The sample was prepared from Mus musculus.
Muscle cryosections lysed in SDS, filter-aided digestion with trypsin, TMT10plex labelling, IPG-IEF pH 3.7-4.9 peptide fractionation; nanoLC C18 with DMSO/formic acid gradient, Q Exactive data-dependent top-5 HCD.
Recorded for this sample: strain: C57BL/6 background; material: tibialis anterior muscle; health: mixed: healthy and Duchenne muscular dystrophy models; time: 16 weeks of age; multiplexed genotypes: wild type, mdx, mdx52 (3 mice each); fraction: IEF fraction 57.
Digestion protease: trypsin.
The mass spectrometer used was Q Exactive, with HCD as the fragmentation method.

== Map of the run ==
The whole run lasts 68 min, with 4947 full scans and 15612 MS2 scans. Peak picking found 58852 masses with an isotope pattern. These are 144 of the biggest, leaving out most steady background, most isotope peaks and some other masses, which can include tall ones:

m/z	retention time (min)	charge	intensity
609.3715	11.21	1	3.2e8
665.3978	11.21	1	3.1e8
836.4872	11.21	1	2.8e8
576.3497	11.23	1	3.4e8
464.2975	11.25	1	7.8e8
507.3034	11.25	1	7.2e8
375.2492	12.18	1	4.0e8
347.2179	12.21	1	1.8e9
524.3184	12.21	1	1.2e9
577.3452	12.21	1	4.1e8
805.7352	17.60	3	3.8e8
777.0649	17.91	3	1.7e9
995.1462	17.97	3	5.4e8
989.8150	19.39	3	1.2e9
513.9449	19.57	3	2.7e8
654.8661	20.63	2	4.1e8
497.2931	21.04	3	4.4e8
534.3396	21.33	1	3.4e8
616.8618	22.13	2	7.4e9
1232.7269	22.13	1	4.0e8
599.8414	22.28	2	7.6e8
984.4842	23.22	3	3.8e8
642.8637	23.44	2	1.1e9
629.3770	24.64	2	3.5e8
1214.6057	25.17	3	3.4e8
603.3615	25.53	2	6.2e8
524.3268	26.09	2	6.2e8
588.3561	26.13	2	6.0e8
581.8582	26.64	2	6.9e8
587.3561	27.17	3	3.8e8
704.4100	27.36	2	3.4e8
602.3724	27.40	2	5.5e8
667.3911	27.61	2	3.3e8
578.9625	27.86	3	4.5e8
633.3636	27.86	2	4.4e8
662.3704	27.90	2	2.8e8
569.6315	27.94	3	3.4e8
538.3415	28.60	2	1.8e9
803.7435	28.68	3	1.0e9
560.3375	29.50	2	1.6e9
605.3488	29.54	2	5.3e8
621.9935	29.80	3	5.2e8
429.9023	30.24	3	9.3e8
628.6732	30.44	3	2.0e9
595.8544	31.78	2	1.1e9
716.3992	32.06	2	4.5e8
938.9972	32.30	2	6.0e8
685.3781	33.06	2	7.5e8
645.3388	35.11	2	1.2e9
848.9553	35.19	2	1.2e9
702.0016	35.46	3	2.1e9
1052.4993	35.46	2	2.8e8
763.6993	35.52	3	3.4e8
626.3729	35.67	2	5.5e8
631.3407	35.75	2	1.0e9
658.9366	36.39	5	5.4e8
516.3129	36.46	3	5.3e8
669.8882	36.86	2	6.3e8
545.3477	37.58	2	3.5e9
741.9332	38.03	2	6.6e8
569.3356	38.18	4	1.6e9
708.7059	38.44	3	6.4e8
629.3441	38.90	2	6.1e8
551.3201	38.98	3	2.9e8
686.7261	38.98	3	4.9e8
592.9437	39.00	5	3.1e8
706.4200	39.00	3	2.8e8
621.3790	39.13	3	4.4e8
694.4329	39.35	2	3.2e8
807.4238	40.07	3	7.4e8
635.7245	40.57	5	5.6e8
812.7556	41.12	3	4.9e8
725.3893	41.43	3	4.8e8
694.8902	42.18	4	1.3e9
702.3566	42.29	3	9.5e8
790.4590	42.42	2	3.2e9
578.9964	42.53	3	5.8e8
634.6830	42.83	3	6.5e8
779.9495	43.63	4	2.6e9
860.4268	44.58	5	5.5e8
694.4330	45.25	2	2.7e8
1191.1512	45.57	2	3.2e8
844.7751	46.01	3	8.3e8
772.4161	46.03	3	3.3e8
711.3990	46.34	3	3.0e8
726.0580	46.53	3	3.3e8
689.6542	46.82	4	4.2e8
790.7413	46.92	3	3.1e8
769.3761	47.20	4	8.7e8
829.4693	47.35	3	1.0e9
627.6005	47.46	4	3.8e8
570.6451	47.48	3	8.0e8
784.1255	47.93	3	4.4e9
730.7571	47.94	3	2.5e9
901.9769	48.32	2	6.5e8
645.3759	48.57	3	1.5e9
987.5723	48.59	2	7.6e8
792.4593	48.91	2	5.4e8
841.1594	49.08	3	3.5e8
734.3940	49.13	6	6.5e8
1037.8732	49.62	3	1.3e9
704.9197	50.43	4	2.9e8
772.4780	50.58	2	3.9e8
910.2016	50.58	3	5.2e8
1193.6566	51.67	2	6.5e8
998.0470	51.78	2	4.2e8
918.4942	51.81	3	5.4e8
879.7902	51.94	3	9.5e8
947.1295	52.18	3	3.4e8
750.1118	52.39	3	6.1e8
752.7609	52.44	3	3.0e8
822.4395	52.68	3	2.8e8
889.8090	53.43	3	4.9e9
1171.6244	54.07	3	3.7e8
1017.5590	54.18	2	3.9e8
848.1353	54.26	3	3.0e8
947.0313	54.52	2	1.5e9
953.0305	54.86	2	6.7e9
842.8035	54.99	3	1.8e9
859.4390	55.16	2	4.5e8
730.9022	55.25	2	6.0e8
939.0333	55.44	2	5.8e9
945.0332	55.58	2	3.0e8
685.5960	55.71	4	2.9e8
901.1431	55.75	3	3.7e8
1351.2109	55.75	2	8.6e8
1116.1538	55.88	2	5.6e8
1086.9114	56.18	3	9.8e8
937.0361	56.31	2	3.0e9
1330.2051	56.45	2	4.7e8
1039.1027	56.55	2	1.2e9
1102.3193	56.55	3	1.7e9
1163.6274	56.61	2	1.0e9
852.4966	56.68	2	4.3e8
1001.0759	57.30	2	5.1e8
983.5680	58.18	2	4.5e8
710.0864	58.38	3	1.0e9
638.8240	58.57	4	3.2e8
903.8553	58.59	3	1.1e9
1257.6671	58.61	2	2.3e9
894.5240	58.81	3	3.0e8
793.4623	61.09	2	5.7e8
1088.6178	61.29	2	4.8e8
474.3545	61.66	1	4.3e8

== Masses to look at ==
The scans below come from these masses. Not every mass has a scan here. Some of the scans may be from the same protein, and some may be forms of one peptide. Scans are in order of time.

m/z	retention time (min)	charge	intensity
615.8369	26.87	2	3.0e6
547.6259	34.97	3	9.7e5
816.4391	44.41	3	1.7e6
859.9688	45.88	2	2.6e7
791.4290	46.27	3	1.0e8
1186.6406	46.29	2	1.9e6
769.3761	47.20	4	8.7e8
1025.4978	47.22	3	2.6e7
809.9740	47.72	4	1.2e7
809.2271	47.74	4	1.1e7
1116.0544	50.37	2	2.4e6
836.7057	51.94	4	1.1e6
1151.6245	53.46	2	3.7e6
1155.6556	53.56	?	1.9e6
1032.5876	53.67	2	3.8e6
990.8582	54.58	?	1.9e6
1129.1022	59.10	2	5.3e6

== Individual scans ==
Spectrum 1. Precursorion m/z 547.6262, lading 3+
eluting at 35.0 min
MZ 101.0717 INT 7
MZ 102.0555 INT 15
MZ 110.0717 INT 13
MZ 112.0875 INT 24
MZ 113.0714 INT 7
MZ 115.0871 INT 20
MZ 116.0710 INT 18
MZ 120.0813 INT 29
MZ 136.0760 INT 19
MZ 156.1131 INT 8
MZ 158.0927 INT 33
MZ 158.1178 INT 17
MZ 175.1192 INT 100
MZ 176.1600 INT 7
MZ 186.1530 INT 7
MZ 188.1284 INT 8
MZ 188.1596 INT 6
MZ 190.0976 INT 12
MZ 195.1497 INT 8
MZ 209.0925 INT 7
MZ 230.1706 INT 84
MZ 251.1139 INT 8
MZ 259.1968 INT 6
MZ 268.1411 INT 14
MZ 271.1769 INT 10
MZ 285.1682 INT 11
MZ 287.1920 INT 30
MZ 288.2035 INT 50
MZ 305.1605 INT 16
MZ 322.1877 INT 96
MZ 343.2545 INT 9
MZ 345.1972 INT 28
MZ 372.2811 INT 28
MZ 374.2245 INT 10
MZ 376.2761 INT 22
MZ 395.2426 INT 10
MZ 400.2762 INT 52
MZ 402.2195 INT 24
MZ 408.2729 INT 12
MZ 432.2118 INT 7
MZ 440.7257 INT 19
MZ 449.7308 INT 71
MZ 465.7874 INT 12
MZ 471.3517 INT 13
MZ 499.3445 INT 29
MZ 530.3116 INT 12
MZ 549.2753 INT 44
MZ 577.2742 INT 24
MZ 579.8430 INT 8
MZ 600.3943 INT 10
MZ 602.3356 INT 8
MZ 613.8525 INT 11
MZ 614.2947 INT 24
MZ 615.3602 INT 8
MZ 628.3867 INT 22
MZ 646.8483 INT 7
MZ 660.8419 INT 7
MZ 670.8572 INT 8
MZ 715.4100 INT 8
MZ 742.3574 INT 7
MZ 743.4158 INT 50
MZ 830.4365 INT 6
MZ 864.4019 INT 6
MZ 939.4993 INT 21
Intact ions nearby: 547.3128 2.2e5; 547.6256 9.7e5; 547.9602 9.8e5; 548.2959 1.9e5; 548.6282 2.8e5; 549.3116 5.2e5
Marked peaks:
m/z 175.1192: y1+
m/z 322.1877: y2+
m/z 614.2947: y4+
m/z 449.7308: y6++
m/z 287.1920: b1+
m/z 400.2762: b2+
m/z 499.3445: b3+
m/z 628.3867: b4+
m/z 743.4158: b5+
m/z 158.0927: y1-NH3+
m/z 305.1605: y2-NH3+
m/z 440.7257: y6-H2O++
m/z 259.1968: a1+
m/z 372.2811: a2+
m/z 471.3517: a3+
m/z 600.3943: a4+
m/z 285.1682: int(QR)
m/z 577.2742: int(QRYE)
m/z 101.0717: immonium Q
m/z 102.0555: immonium E
m/z 112.0875: immonium R-NH3
m/z 120.0813: immonium F
m/z 136.0760: immonium Y
m/z 230.1706: intact tag
Call: [+229.1629]-GLVEDQRYEFR
Confidence: 0.99
Could also be: none

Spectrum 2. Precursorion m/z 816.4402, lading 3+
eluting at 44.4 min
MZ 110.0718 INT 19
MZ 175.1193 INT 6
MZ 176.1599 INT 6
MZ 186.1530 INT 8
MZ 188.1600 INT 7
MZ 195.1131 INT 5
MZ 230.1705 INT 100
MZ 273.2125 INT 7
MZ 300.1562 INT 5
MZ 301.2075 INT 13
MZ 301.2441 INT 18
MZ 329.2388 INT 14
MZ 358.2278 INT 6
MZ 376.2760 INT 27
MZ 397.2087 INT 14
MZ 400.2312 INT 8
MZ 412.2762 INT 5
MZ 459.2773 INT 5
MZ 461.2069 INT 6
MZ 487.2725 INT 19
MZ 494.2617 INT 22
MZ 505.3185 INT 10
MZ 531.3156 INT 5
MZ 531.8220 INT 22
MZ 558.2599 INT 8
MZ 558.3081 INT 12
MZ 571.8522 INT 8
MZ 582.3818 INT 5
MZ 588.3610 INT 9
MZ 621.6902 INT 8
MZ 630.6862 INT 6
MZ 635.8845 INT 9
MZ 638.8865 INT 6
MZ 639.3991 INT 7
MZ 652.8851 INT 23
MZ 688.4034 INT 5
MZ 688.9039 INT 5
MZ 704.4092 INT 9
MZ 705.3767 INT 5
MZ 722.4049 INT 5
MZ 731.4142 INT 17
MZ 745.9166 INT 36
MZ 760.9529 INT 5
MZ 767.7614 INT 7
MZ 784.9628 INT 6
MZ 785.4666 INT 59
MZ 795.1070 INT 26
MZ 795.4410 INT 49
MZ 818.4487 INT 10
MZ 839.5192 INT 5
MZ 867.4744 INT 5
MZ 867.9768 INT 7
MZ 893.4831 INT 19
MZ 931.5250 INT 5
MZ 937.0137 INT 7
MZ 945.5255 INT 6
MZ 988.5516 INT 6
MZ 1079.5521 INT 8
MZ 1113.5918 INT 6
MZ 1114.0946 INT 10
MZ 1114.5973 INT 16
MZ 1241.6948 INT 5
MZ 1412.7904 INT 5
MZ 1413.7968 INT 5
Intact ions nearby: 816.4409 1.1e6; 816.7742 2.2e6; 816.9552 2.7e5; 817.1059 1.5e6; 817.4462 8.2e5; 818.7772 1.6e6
Marked peaks:
m/z 461.2069: y4+
m/z 558.2599: y5+
m/z 301.2075: b1+
m/z 358.2278: b2+
m/z 487.2725: b3+
m/z 558.3081: b4+
m/z 705.3767: b5+
m/z 531.8220: b6++
m/z 588.3610: b7++
m/z 652.8851: b8++
m/z 688.4034: b9++
m/z 745.9166: b10++
m/z 867.4744: b13++
m/z 945.5255: b14++
m/z 300.1562: y3-CH4SO+
m/z 397.2087: y4-CH4SO+
m/z 494.2617: y5-CH4SO+
m/z 893.4831: y9-CH4SO+
m/z 1079.5521: y11-CH4SO+
m/z 937.0137: b14-NH3++
m/z 273.2125: a1+
m/z 459.2773: a3+
m/z 795.1070: p-CH4SO+++
m/z 400.2312: int(VSGR)
m/z 230.1705: intact tag
m/z 688.9039: b9++ isotope
m/z 795.4410: p-CH4SO+++ isotope
m/z 867.9768: b13++ isotope
Call: [+229.1629]-AGEAFK[+229.1629]LEADVSGRPPPTM[+15.9949]
Confidence: 0.60
Could also be: [+229.1629]-AGEAFK[+229.1629]LEADVSGRPPP[+15.9949]TM (prob. 0.20); [+229.1629]-AGEAFK[+229.1629]LEADVSGRPP[+15.9949]PTM (prob. 0.20)

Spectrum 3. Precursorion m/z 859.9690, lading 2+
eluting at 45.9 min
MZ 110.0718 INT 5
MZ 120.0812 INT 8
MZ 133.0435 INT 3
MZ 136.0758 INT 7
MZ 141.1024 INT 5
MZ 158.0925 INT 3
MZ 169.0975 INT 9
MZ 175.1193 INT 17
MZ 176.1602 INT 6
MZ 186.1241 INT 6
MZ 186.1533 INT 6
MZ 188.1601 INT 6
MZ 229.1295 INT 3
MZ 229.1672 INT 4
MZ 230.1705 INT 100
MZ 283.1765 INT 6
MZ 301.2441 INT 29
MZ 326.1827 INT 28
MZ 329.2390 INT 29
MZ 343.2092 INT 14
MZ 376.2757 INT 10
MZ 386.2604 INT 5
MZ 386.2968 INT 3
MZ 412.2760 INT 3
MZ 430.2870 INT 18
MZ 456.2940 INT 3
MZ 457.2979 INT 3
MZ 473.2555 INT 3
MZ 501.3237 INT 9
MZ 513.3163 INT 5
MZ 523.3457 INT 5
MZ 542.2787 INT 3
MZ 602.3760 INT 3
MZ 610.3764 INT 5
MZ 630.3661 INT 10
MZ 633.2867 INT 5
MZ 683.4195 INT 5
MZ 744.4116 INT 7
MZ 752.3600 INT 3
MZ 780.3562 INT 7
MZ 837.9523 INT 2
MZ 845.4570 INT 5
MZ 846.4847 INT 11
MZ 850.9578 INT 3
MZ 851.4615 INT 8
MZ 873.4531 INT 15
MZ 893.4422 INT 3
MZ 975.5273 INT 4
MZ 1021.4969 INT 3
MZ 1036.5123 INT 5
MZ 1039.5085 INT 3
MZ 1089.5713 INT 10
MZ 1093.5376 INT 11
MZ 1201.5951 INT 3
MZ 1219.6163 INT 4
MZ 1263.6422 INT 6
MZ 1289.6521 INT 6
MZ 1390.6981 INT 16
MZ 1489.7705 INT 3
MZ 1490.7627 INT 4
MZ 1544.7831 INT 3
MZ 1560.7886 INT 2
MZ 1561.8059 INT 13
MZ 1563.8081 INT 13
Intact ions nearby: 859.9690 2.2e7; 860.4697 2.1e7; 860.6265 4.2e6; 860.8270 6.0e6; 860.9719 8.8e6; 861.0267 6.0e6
Marked peaks:
m/z 175.1193: y1+
m/z 343.2092: y3+
m/z 456.2940: y4+
m/z 513.3163: y5+
m/z 683.4195: y7+
m/z 846.4847: y8+
m/z 975.5273: y9+
m/z 1089.5713: y10+
m/z 1289.6521: y12+
m/z 1390.6981: y13+
m/z 329.2390: b1+
m/z 430.2870: b2+
m/z 501.3237: b3+
m/z 630.3661: b4+
m/z 744.4116: b5+
m/z 873.4531: b6+
m/z 1036.5123: b7+
m/z 1093.5376: b8+
m/z 1263.6422: b10+
m/z 158.0925: y1-NH3+
m/z 229.1295: y2-NH3+
m/z 326.1827: y3-NH3+
m/z 1201.5951: y11-NH3+
m/z 412.2760: b2-H2O+
m/z 301.2441: a1+
m/z 602.3760: a4+
m/z 845.4570: a6+
m/z 850.9578: p-H2O++
m/z 851.4615: p-NH3++
m/z 141.1024: int(PA-CO)
m/z 169.0975: int(PA)
m/z 136.0758: immonium Y
m/z 230.1705: intact tag
Call: [+229.1629]-VTAENEYGIGLPAR
Confidence: 0.99
Could also be: none

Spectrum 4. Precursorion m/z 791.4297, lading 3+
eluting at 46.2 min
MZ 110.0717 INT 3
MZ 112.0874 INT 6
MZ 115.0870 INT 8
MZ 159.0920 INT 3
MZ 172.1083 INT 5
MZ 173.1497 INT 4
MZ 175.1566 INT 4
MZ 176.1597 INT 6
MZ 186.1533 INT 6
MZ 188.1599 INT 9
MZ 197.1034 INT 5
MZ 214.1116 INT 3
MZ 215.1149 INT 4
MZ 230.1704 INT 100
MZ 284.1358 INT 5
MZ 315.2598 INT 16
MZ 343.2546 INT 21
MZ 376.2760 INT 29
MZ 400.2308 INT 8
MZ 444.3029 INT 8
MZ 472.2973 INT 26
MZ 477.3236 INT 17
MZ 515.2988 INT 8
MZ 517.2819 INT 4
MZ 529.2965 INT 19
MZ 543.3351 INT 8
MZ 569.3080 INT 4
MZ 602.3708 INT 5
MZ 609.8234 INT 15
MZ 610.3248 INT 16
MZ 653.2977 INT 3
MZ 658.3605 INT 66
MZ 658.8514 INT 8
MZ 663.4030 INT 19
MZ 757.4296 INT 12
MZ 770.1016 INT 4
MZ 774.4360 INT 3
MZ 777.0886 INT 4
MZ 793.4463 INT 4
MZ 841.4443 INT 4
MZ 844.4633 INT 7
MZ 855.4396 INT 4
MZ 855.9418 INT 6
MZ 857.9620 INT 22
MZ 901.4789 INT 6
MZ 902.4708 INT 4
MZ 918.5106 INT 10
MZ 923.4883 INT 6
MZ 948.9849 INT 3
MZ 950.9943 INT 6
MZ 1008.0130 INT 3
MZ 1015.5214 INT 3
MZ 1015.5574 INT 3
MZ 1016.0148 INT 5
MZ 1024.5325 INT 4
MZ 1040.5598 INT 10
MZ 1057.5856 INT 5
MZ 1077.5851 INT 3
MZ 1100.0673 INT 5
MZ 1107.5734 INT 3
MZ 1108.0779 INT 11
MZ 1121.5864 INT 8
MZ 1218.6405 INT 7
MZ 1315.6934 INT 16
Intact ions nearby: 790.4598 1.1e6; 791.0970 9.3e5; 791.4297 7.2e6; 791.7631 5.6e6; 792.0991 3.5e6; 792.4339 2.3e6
Marked peaks:
m/z 376.2760: y1+
m/z 477.3236: y2+
m/z 663.4030: y3+
m/z 923.4883: y5+
m/z 1024.5325: y6+
m/z 1121.5864: y7+
m/z 1218.6405: y8+
m/z 609.8234: y8++
m/z 1315.6934: y9+
m/z 857.9620: y13++
m/z 950.9943: y15++
m/z 1015.5214: y16++
m/z 343.2546: b1+
m/z 472.2973: b2+
m/z 543.3351: b3+
m/z 658.3605: b4+
m/z 757.4296: b5+
m/z 844.4633: b6+
m/z 901.4789: b7+
m/z 1057.5856: b8+
m/z 529.2965: b8++
m/z 855.4396: b14++
m/z 774.4360: y4-H2O+
m/z 1040.5598: b8-NH3+
m/z 569.3080: b9-NH3++
m/z 315.2598: a1+
m/z 444.3029: a2+
m/z 400.2308: int(VSGR)
m/z 653.2977: int(PPPTME)
m/z 112.0874: immonium R-NH3
m/z 159.0920: immonium W
m/z 230.1704: intact tag
m/z 610.3248: y8++ isotope
m/z 855.9418: b14++ isotope
m/z 1016.0148: y16++ isotope
Call: [+229.1629]-LEADVSGRPPPTMEWTK[+229.1629]
Confidence: 0.99
Could also be: none

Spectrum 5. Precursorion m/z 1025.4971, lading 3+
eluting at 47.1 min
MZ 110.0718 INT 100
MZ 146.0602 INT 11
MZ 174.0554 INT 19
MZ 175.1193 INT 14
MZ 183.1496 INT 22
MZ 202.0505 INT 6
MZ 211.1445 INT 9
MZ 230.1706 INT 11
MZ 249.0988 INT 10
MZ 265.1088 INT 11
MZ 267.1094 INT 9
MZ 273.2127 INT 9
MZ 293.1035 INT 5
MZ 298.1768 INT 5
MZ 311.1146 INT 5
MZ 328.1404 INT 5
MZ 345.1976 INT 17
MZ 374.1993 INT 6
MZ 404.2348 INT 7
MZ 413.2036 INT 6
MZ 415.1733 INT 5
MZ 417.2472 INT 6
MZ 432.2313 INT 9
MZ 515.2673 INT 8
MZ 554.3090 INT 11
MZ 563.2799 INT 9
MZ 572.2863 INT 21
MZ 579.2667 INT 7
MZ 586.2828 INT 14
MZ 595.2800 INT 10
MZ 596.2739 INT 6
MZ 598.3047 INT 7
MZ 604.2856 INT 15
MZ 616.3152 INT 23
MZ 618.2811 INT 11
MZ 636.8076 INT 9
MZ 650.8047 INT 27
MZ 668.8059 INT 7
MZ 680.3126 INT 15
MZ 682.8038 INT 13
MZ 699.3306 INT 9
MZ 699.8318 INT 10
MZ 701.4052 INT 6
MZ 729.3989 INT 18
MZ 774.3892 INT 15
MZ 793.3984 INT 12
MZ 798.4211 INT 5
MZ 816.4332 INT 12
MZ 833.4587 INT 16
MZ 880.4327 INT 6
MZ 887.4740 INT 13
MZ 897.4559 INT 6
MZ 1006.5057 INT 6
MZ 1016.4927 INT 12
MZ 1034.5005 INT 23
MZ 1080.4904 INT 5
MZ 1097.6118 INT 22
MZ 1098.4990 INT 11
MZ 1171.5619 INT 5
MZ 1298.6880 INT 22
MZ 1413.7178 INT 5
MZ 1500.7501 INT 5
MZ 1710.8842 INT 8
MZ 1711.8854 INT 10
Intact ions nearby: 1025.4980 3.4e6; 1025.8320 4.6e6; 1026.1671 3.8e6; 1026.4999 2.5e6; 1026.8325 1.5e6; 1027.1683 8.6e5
Marked peaks:
m/z 175.1193: y1+
m/z 417.2472: y3+
m/z 554.3090: y4+
m/z 774.3892: y6+
m/z 887.4740: y7+
m/z 1097.6118: y9+
m/z 1298.6880: y12+
m/z 1413.7178: y13+
m/z 1500.7501: y14+
m/z 1710.8842: y16+
m/z 345.1976: b1+
m/z 432.2313: b2+
m/z 579.2667: b3+
m/z 680.3126: b4+
m/z 793.3984: b5+
m/z 880.4327: b6+
m/z 1098.4990: b7+
m/z 618.2811: b8++
m/z 682.8038: b9++
m/z 798.4211: y15-H2O++
m/z 515.2673: b3-CH4SO+
m/z 616.3152: b4-CH4SO+
m/z 729.3989: b5-CH4SO+
m/z 816.4332: b6-CH4SO+
m/z 1034.5005: b7-CH4SO+
m/z 1080.4904: b7-H2O+
m/z 1171.5619: b8-CH4SO+
m/z 404.2348: a2+
m/z 183.1496: int(PL-CO)
m/z 211.1445: int(PL)
m/z 249.0988: int(HE-H2O)
m/z 267.1094: int(HE)
m/z 298.1768: int(PLS)
m/z 413.2036: int(PLSD)
m/z 110.0718: immonium H
m/z 230.1706: intact tag
m/z 1711.8854: y16+ isotope
Call: [+229.1629]-DSM[+15.9949]TISW[+31.9898]HEPLSDGGSPILGYHIER
Confidence: 0.90
Could also be: none

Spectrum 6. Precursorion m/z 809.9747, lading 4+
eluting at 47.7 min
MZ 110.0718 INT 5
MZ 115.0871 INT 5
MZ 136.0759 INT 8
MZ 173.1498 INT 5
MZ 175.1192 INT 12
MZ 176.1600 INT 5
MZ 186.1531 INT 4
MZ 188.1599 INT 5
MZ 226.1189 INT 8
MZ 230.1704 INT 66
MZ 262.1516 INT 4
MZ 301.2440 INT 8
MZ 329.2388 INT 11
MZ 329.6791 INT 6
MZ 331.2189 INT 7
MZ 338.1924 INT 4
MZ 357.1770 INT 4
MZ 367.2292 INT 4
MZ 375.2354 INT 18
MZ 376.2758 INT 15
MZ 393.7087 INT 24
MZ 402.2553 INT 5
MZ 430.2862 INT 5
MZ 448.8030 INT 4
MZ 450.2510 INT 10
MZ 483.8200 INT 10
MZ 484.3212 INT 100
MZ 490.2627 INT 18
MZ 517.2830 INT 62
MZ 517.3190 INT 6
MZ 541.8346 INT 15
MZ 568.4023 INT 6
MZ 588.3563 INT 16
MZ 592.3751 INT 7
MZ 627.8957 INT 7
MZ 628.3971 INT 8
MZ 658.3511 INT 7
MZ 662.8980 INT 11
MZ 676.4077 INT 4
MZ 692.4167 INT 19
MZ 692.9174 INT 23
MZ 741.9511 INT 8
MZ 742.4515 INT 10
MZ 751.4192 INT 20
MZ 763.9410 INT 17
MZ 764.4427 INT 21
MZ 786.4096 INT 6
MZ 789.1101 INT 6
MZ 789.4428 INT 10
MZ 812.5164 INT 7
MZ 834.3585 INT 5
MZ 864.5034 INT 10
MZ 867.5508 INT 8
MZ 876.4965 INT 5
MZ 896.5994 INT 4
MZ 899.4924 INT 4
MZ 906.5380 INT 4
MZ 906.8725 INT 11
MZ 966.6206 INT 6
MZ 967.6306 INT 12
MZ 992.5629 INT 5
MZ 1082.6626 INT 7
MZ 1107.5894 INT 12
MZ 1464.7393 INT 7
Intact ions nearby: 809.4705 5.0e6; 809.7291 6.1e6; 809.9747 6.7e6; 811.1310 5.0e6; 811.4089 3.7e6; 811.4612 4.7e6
Marked peaks:
m/z 175.1192: y1+
m/z 375.2354: y3+
m/z 490.2627: y4+
m/z 763.9410: y12++
m/z 876.4965: y14++
m/z 906.5380: y21+++
m/z 331.2189: b1+
m/z 402.2553: b2+
m/z 517.2830: b3+
m/z 592.3751: b7++
m/z 627.8957: b8++
m/z 692.4167: b9++
m/z 741.9511: b10++
m/z 568.4023: int(PIK[+229.1629])
m/z 867.5508: int(PIK[+229.1629]VAE)
m/z 230.1704: intact tag
m/z 628.3971: b8++ isotope
m/z 692.9174: b9++ isotope
m/z 742.4515: b10++ isotope
m/z 764.4427: y12++ isotope
m/z 906.8725: y21+++ isotope
Call: [+229.1629]-TADPIK[+229.1629]VAEVPQPPGK[+229.1629]ITVDDVTR as its M+3 isotope
Confidence: 0.90
Could also be: none

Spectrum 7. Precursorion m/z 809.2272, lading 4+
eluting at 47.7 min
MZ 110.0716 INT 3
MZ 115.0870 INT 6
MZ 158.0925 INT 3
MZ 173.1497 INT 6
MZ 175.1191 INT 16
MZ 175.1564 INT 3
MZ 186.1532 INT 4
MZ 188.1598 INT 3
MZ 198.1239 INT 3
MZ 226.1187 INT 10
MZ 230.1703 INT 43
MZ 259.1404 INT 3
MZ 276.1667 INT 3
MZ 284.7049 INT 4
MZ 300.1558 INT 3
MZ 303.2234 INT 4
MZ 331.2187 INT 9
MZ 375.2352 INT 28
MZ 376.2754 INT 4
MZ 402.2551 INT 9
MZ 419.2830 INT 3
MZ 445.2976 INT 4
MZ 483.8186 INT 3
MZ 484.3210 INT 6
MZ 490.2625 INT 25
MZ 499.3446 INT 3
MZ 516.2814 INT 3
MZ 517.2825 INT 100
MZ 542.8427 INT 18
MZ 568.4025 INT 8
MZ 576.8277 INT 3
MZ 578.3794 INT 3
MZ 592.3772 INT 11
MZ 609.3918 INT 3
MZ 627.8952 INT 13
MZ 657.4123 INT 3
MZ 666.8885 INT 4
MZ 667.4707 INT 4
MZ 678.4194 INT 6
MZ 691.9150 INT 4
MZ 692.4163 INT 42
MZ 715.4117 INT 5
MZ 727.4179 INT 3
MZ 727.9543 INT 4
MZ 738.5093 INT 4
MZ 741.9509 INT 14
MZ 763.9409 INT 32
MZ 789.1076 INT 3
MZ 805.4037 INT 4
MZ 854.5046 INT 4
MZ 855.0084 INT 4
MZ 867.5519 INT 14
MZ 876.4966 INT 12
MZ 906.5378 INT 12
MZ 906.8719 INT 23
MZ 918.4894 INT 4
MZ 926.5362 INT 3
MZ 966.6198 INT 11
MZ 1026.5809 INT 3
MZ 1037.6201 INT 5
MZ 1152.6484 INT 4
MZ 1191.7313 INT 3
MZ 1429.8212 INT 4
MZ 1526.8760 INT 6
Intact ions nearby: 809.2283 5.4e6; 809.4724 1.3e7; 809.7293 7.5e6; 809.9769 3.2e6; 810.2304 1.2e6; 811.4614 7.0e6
Marked peaks:
m/z 175.1191: y1+
m/z 276.1667: y2+
m/z 375.2352: y3+
m/z 490.2625: y4+
m/z 805.4037: y7+
m/z 918.4894: y8+
m/z 666.8885: y10++
m/z 1429.8212: y11+
m/z 715.4117: y11++
m/z 1526.8760: y12+
m/z 763.9409: y12++
m/z 876.4966: y14++
m/z 906.5378: y21+++
m/z 331.2187: b1+
m/z 402.2551: b2+
m/z 517.2825: b3+
m/z 727.4179: b5+
m/z 542.8427: b6++
m/z 592.3772: b7++
m/z 627.8952: b8++
m/z 692.4163: b9++
m/z 741.9509: b10++
m/z 854.5046: b12++
m/z 158.0925: y1-NH3+
m/z 259.1404: y2-NH3+
m/z 303.2234: a1+
m/z 198.1239: int(PQ-CO)
m/z 226.1187: int(PQ)
m/z 300.1558: int(VAE)
m/z 568.4025: int(PIK[+229.1629])
m/z 609.3918: int(PPGK[+229.1629])
m/z 657.4123: int(K[+229.1629]VAE)
m/z 667.4707: int(PIK[+229.1629]V)
m/z 738.5093: int(PIK[+229.1629]VA)
m/z 867.5519: int(PIK[+229.1629]VAE)
m/z 230.1703: intact tag
m/z 855.0084: b12++ isotope
m/z 906.8719: y21+++ isotope
Call: [+229.1629]-TADPIK[+229.1629]VAEVPQPPGK[+229.1629]ITVDDVTR
Confidence: 0.99
Could also be: none

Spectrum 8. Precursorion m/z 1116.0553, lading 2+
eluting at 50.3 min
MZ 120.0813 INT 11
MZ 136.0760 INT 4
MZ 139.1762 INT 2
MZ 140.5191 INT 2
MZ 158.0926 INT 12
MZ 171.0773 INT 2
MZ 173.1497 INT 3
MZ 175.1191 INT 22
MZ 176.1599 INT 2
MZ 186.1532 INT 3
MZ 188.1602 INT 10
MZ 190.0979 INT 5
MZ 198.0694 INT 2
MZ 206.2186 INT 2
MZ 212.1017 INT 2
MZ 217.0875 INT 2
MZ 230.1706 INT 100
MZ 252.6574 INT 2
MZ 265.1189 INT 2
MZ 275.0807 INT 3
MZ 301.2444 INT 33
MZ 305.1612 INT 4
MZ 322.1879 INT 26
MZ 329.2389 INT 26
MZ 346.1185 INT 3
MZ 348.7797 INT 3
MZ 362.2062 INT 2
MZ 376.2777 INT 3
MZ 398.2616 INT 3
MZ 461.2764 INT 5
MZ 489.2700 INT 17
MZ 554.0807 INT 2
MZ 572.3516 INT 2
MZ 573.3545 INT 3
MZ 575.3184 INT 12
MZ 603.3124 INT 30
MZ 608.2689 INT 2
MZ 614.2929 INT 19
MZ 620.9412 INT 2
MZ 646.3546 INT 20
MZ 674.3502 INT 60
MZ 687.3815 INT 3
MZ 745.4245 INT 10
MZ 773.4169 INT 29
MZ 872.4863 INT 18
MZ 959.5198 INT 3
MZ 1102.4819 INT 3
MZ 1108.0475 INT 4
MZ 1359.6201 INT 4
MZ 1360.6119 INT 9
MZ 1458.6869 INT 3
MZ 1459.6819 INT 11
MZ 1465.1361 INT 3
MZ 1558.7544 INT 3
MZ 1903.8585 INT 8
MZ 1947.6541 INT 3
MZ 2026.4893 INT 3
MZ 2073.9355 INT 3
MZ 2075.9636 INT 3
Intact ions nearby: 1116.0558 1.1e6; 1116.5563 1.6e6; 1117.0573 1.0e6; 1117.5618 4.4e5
Marked peaks:
m/z 175.1191: y1+
m/z 322.1879: y2+
m/z 614.2929: y4+
m/z 1102.4819: y9+
m/z 1359.6201: y12+
m/z 1458.6869: y13+
m/z 329.2389: b1+
m/z 489.2700: b2+
m/z 603.3124: b3+
m/z 674.3502: b4+
m/z 773.4169: b5+
m/z 872.4863: b6+
m/z 959.5198: b7+
m/z 158.0926: y1-NH3+
m/z 305.1612: y2-NH3+
m/z 301.2444: a1+
m/z 461.2764: a2+
m/z 575.3184: a3+
m/z 646.3546: a4+
m/z 745.4245: a5+
m/z 275.0807: int(C[+57.0215]N)
m/z 346.1185: int(C[+57.0215]NA)
m/z 120.0813: immonium F
m/z 136.0760: immonium Y
m/z 230.1706: intact tag
Call: [+229.1629]-VC[+57.0215]NAVVSGLSSGQEYQ[+0.9840]FR
Confidence: 0.98
Could also be: none

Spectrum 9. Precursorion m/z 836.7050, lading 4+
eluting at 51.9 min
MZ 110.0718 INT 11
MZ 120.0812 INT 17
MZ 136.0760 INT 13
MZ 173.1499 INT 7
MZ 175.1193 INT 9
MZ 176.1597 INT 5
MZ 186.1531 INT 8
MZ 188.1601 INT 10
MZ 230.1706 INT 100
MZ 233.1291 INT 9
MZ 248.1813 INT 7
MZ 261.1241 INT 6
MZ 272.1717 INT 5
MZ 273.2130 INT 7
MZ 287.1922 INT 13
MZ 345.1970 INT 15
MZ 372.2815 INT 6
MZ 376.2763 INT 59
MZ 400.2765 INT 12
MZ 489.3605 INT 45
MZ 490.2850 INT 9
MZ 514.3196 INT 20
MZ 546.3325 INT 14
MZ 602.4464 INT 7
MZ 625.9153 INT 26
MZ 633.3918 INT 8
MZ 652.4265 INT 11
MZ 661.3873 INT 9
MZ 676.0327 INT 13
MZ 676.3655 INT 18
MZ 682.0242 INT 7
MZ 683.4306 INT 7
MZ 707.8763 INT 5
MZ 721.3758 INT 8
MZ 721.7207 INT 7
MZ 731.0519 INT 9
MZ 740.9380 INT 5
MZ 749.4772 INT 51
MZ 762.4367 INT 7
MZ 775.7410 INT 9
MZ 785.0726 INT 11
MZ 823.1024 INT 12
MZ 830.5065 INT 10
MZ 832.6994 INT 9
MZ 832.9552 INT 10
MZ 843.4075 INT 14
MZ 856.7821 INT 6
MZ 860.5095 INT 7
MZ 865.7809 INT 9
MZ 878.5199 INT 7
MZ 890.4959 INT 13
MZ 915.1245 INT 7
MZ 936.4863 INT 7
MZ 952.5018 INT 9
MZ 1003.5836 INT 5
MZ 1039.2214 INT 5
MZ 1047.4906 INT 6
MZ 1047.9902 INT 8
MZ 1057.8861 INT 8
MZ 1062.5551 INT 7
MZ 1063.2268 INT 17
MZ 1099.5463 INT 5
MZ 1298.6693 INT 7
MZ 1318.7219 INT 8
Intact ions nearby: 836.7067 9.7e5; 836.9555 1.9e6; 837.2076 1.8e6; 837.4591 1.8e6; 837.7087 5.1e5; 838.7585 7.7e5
Marked peaks:
m/z 376.2763: y1+
m/z 489.3605: y2+
m/z 602.4464: y3+
m/z 625.9153: y7++
m/z 683.4306: y8++
m/z 740.9380: y9++
m/z 546.3325: y10+++
m/z 676.0327: y13+++
m/z 287.1922: b1+
m/z 400.2765: b2+
m/z 514.3196: b3+
m/z 661.3873: b4+
m/z 762.4367: b5+
m/z 890.4959: b6+
m/z 1003.5836: b7+
m/z 1318.7219: b10+
m/z 1047.4906: b16++
m/z 1062.5551: y14-NH3++
m/z 372.2815: a2+
m/z 633.3918: a4+
m/z 120.0812: immonium F
m/z 136.0760: immonium Y
m/z 230.1706: intact tag
m/z 676.3655: y13+++ isotope
m/z 1047.9902: b16++ isotope
Call: [+229.1629]-GINFTQLSIDNC[+57.0215]DRN[+0.9840]DAGK[+229.1629]YILK[+229.1629]
Confidence: 0.80
Could also be: [+229.1629]-GINFTQLSIDN[+0.9840]C[+57.0215]DRNDAGK[+229.1629]YILK[+229.1629] (prob. 0.15)

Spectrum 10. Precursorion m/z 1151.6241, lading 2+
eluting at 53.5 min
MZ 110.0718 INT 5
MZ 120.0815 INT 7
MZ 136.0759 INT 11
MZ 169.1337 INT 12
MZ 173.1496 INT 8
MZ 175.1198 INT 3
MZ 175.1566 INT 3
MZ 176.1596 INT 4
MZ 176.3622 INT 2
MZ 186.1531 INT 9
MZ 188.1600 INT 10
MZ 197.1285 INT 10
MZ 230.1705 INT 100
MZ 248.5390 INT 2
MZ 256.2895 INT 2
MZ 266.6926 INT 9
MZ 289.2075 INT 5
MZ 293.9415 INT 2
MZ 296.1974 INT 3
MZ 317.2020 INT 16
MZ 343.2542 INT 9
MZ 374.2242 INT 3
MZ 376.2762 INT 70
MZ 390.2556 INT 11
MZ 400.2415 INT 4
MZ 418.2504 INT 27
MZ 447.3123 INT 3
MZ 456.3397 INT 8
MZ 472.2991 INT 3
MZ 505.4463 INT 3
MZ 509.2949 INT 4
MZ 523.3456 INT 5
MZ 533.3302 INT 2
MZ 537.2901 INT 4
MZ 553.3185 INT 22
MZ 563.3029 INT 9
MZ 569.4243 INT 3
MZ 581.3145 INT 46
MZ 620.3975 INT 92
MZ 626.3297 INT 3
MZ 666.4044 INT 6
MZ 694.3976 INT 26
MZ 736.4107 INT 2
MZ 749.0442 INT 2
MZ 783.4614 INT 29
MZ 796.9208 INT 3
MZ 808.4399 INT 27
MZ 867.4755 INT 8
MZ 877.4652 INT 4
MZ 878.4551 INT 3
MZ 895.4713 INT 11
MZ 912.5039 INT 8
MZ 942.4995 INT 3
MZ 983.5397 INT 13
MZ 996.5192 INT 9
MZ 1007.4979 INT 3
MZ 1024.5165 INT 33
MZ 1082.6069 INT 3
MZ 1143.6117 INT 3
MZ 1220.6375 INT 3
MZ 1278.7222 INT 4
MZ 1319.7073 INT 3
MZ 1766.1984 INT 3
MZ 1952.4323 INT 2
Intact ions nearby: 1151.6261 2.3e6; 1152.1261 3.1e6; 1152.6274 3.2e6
Marked peaks:
m/z 376.2762: y1+
m/z 523.3456: y2+
m/z 620.3975: y3+
m/z 783.4614: y4+
m/z 912.5039: y5+
m/z 983.5397: y6+
m/z 1082.6069: y7+
m/z 1278.7222: y9+
m/z 317.2020: b1+
m/z 418.2504: b2+
m/z 581.3145: b3+
m/z 694.3976: b4+
m/z 808.4399: b5+
m/z 895.4713: b6+
m/z 1024.5165: b7+
m/z 1220.6375: b9+
m/z 1319.7073: b10+
m/z 400.2415: b2-H2O+
m/z 563.3029: b3-H2O+
m/z 877.4652: b6-H2O+
m/z 878.4551: b6-NH3+
m/z 1007.4979: b7-NH3+
m/z 289.2075: a1+
m/z 390.2556: a2+
m/z 553.3185: a3+
m/z 666.4044: a4+
m/z 867.4755: a6+
m/z 996.5192: a7+
m/z 169.1337: int(PV-CO)
m/z 197.1285: int(PV)
m/z 296.1974: int(PVV)
m/z 120.0815: immonium F
m/z 136.0759: immonium Y
m/z 230.1705: intact tag
Call: [+229.1629]-STYLNSEPVVAQ[+0.9840]YPFK[+229.1629]
Confidence: 0.99
Could also be: none

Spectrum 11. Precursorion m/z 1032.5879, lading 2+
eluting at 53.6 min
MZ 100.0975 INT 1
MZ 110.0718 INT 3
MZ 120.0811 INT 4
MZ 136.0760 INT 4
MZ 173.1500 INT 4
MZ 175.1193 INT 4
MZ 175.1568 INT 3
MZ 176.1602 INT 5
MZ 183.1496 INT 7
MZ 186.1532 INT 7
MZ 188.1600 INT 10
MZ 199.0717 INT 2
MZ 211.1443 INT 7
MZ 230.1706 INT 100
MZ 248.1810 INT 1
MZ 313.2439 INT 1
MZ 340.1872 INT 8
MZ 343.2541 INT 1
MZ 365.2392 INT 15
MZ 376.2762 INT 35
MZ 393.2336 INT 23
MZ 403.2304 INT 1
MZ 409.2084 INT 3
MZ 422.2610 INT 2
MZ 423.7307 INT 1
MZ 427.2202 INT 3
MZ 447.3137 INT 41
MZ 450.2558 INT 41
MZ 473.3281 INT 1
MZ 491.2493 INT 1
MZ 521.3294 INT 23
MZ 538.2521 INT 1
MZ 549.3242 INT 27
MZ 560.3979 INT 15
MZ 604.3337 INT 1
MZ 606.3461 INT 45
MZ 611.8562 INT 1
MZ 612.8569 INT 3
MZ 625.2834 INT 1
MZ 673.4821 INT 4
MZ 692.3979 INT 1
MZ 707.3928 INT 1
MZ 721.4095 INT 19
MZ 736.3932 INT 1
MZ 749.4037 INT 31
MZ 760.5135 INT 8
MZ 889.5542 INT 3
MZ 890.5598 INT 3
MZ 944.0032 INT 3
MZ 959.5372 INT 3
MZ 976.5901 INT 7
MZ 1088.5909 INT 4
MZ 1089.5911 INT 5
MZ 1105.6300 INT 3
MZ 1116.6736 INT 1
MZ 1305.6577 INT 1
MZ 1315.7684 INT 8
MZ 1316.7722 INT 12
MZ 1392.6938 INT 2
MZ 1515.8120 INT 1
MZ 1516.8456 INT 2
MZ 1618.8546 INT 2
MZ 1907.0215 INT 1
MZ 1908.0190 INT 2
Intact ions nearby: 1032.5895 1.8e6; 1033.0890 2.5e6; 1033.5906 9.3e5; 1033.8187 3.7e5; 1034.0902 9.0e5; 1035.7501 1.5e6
Marked peaks:
m/z 376.2762: y1+
m/z 447.3137: y2+
m/z 560.3979: y3+
m/z 673.4821: y4+
m/z 760.5135: y5+
m/z 889.5542: y6+
m/z 976.5901: y7+
m/z 1105.6300: y8+
m/z 1315.7684: y10+
m/z 393.2336: b1+
m/z 450.2558: b2+
m/z 549.3242: b3+
m/z 606.3461: b4+
m/z 749.4037: b5+
m/z 959.5372: b7+
m/z 1088.5909: b8+
m/z 721.4095: y11-NH3++
m/z 365.2392: a1+
m/z 422.2610: a2+
m/z 521.3294: a3+
m/z 183.1496: int(PL-CO)
m/z 211.1443: int(PL)
m/z 340.1872: int(PLE)
m/z 427.2202: int(PLES)
m/z 136.0760: immonium Y
m/z 230.1706: intact tag
m/z 890.5598: y6+ isotope
m/z 1089.5911: b8+ isotope
m/z 1316.7722: y10+ isotope
Call: [+229.1629]-YGVGE[+14.0157]PLESESLIAK[+229.1629]
Confidence: 0.90
Could also be: none

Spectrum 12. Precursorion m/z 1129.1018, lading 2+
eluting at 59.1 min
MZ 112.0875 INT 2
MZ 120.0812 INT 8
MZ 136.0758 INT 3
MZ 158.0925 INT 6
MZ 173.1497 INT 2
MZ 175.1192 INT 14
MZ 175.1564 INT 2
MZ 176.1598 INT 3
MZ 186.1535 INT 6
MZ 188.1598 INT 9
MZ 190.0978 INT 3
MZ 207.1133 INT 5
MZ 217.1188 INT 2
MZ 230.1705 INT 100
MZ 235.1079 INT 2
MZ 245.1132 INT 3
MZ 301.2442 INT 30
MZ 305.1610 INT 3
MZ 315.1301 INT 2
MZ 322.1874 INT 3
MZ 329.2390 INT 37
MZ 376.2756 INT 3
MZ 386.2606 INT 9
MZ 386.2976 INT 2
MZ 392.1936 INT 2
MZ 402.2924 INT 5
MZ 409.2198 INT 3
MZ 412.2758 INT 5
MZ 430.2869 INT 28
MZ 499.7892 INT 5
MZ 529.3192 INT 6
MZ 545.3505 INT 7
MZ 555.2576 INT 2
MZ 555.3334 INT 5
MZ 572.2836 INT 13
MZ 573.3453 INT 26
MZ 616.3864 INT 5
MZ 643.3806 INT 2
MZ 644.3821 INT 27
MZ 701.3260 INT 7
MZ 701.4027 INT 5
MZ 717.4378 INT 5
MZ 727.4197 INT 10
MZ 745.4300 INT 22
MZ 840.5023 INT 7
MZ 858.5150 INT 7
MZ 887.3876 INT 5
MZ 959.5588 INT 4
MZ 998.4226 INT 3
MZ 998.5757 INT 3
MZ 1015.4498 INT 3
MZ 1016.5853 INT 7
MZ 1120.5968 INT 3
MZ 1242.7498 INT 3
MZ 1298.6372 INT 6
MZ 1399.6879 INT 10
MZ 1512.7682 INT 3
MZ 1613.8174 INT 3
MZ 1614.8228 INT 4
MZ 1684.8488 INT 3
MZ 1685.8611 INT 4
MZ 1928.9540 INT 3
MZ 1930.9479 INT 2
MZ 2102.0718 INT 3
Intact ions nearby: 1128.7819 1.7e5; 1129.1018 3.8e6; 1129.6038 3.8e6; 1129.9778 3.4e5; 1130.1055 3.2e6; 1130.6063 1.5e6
Marked peaks:
m/z 175.1192: y1+
m/z 322.1874: y2+
m/z 409.2198: y3+
m/z 572.2836: y4+
m/z 701.3260: y5+
m/z 887.3876: y7+
m/z 1015.4498: y8+
m/z 1298.6372: y11+
m/z 1399.6879: y12+
m/z 1512.7682: y13+
m/z 1613.8174: y14+
m/z 1684.8488: y15+
m/z 1928.9540: y17+
m/z 329.2390: b1+
m/z 430.2869: b2+
m/z 573.3453: b3+
m/z 644.3821: b4+
m/z 745.4300: b5+
m/z 858.5150: b6+
m/z 959.5588: b7+
m/z 1016.5853: b8+
m/z 1242.7498: b10+
m/z 158.0925: y1-NH3+
m/z 305.1610: y2-NH3+
m/z 392.1936: y3-NH3+
m/z 555.2576: y4-NH3+
m/z 998.4226: y8-NH3+
m/z 412.2758: b2-H2O+
m/z 555.3334: b3-H2O+
m/z 727.4197: b5-H2O+
m/z 840.5023: b6-H2O+
m/z 998.5757: b8-H2O+
m/z 301.2442: a1+
m/z 402.2924: a2+
m/z 545.3505: a3+
m/z 616.3864: a4+
m/z 717.4378: a5+
m/z 1120.5968: p-NH3++
m/z 207.1133: int(SF-CO)
m/z 217.1188: int(TE[+14.0157]-CO)
m/z 235.1079: int(SF)
m/z 245.1132: int(TE[+14.0157])
m/z 315.1301: int(QGE)
m/z 112.0875: immonium R-NH3
m/z 120.0812: immonium F
m/z 136.0758: immonium Y
m/z 230.1705: intact tag
m/z 1614.8228: y14+ isotope
m/z 1685.8611: y15+ isotope
Call: [+229.1629]-VTE[+14.0157]ATITGLIQGEEYSFR
Confidence: 0.90
Could also be: none

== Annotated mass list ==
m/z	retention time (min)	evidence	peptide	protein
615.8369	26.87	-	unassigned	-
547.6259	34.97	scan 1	[+229.1629]-GLVEDQRYEFR	Ttn
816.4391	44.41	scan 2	[+229.1629]-AGEAFK[+229.1629]LEADVSGRPPPTM[+15.9949] (site uncertain)	Ttn
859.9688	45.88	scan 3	[+229.1629]-VTAENEYGIGLPAR	Ttn
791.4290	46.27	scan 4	[+229.1629]-LEADVSGRPPPTMEWTK[+229.1629]	Ttn
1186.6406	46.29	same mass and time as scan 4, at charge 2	[+229.1629]-LEADVSGRPPPTMEWTK[+229.1629]	Ttn
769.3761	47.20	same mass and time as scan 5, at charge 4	[+229.1629]-DSM[+15.9949]TISW[+31.9898]HEPLSDGGSPILGYHIER	Ttn
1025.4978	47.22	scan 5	[+229.1629]-DSM[+15.9949]TISW[+31.9898]HEPLSDGGSPILGYHIER	Ttn
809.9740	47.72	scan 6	[+229.1629]-TADPIK[+229.1629]VAEVPQPPGK[+229.1629]ITVDDVTR as its M+3 isotope	Ttn
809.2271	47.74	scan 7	[+229.1629]-TADPIK[+229.1629]VAEVPQPPGK[+229.1629]ITVDDVTR	Ttn
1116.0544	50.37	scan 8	[+229.1629]-VC[+57.0215]NAVVSGLSSGQEYQ[+0.9840]FR	Ttn
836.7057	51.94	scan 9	[+229.1629]-GINFTQLSIDNC[+57.0215]DRN[+0.9840]DAGK[+229.1629]YILK[+229.1629] (site uncertain)	Ttn
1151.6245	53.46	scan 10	[+229.1629]-STYLNSEPVVAQ[+0.9840]YPFK[+229.1629]	Ttn
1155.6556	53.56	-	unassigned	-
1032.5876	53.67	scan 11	[+229.1629]-YGVGE[+14.0157]PLESESLIAK[+229.1629]	Ttn
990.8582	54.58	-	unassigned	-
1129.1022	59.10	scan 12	[+229.1629]-VTE[+14.0157]ATITGLIQGEEYSFR	Ttn

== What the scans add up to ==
- Scans 1, 2, 3, 4, 5, 6, 7, 8, 9, 10, 11 and 12: 11 peptides of Titin (Ttn, A2ASS6). These scans cover residues 23062-23086, 23264-23286, 23892-23909, 24113-24128, 24506-24520, 24896-24933, 25863-25885, 26056-26073 and 26455-26465 of its 35213 residues.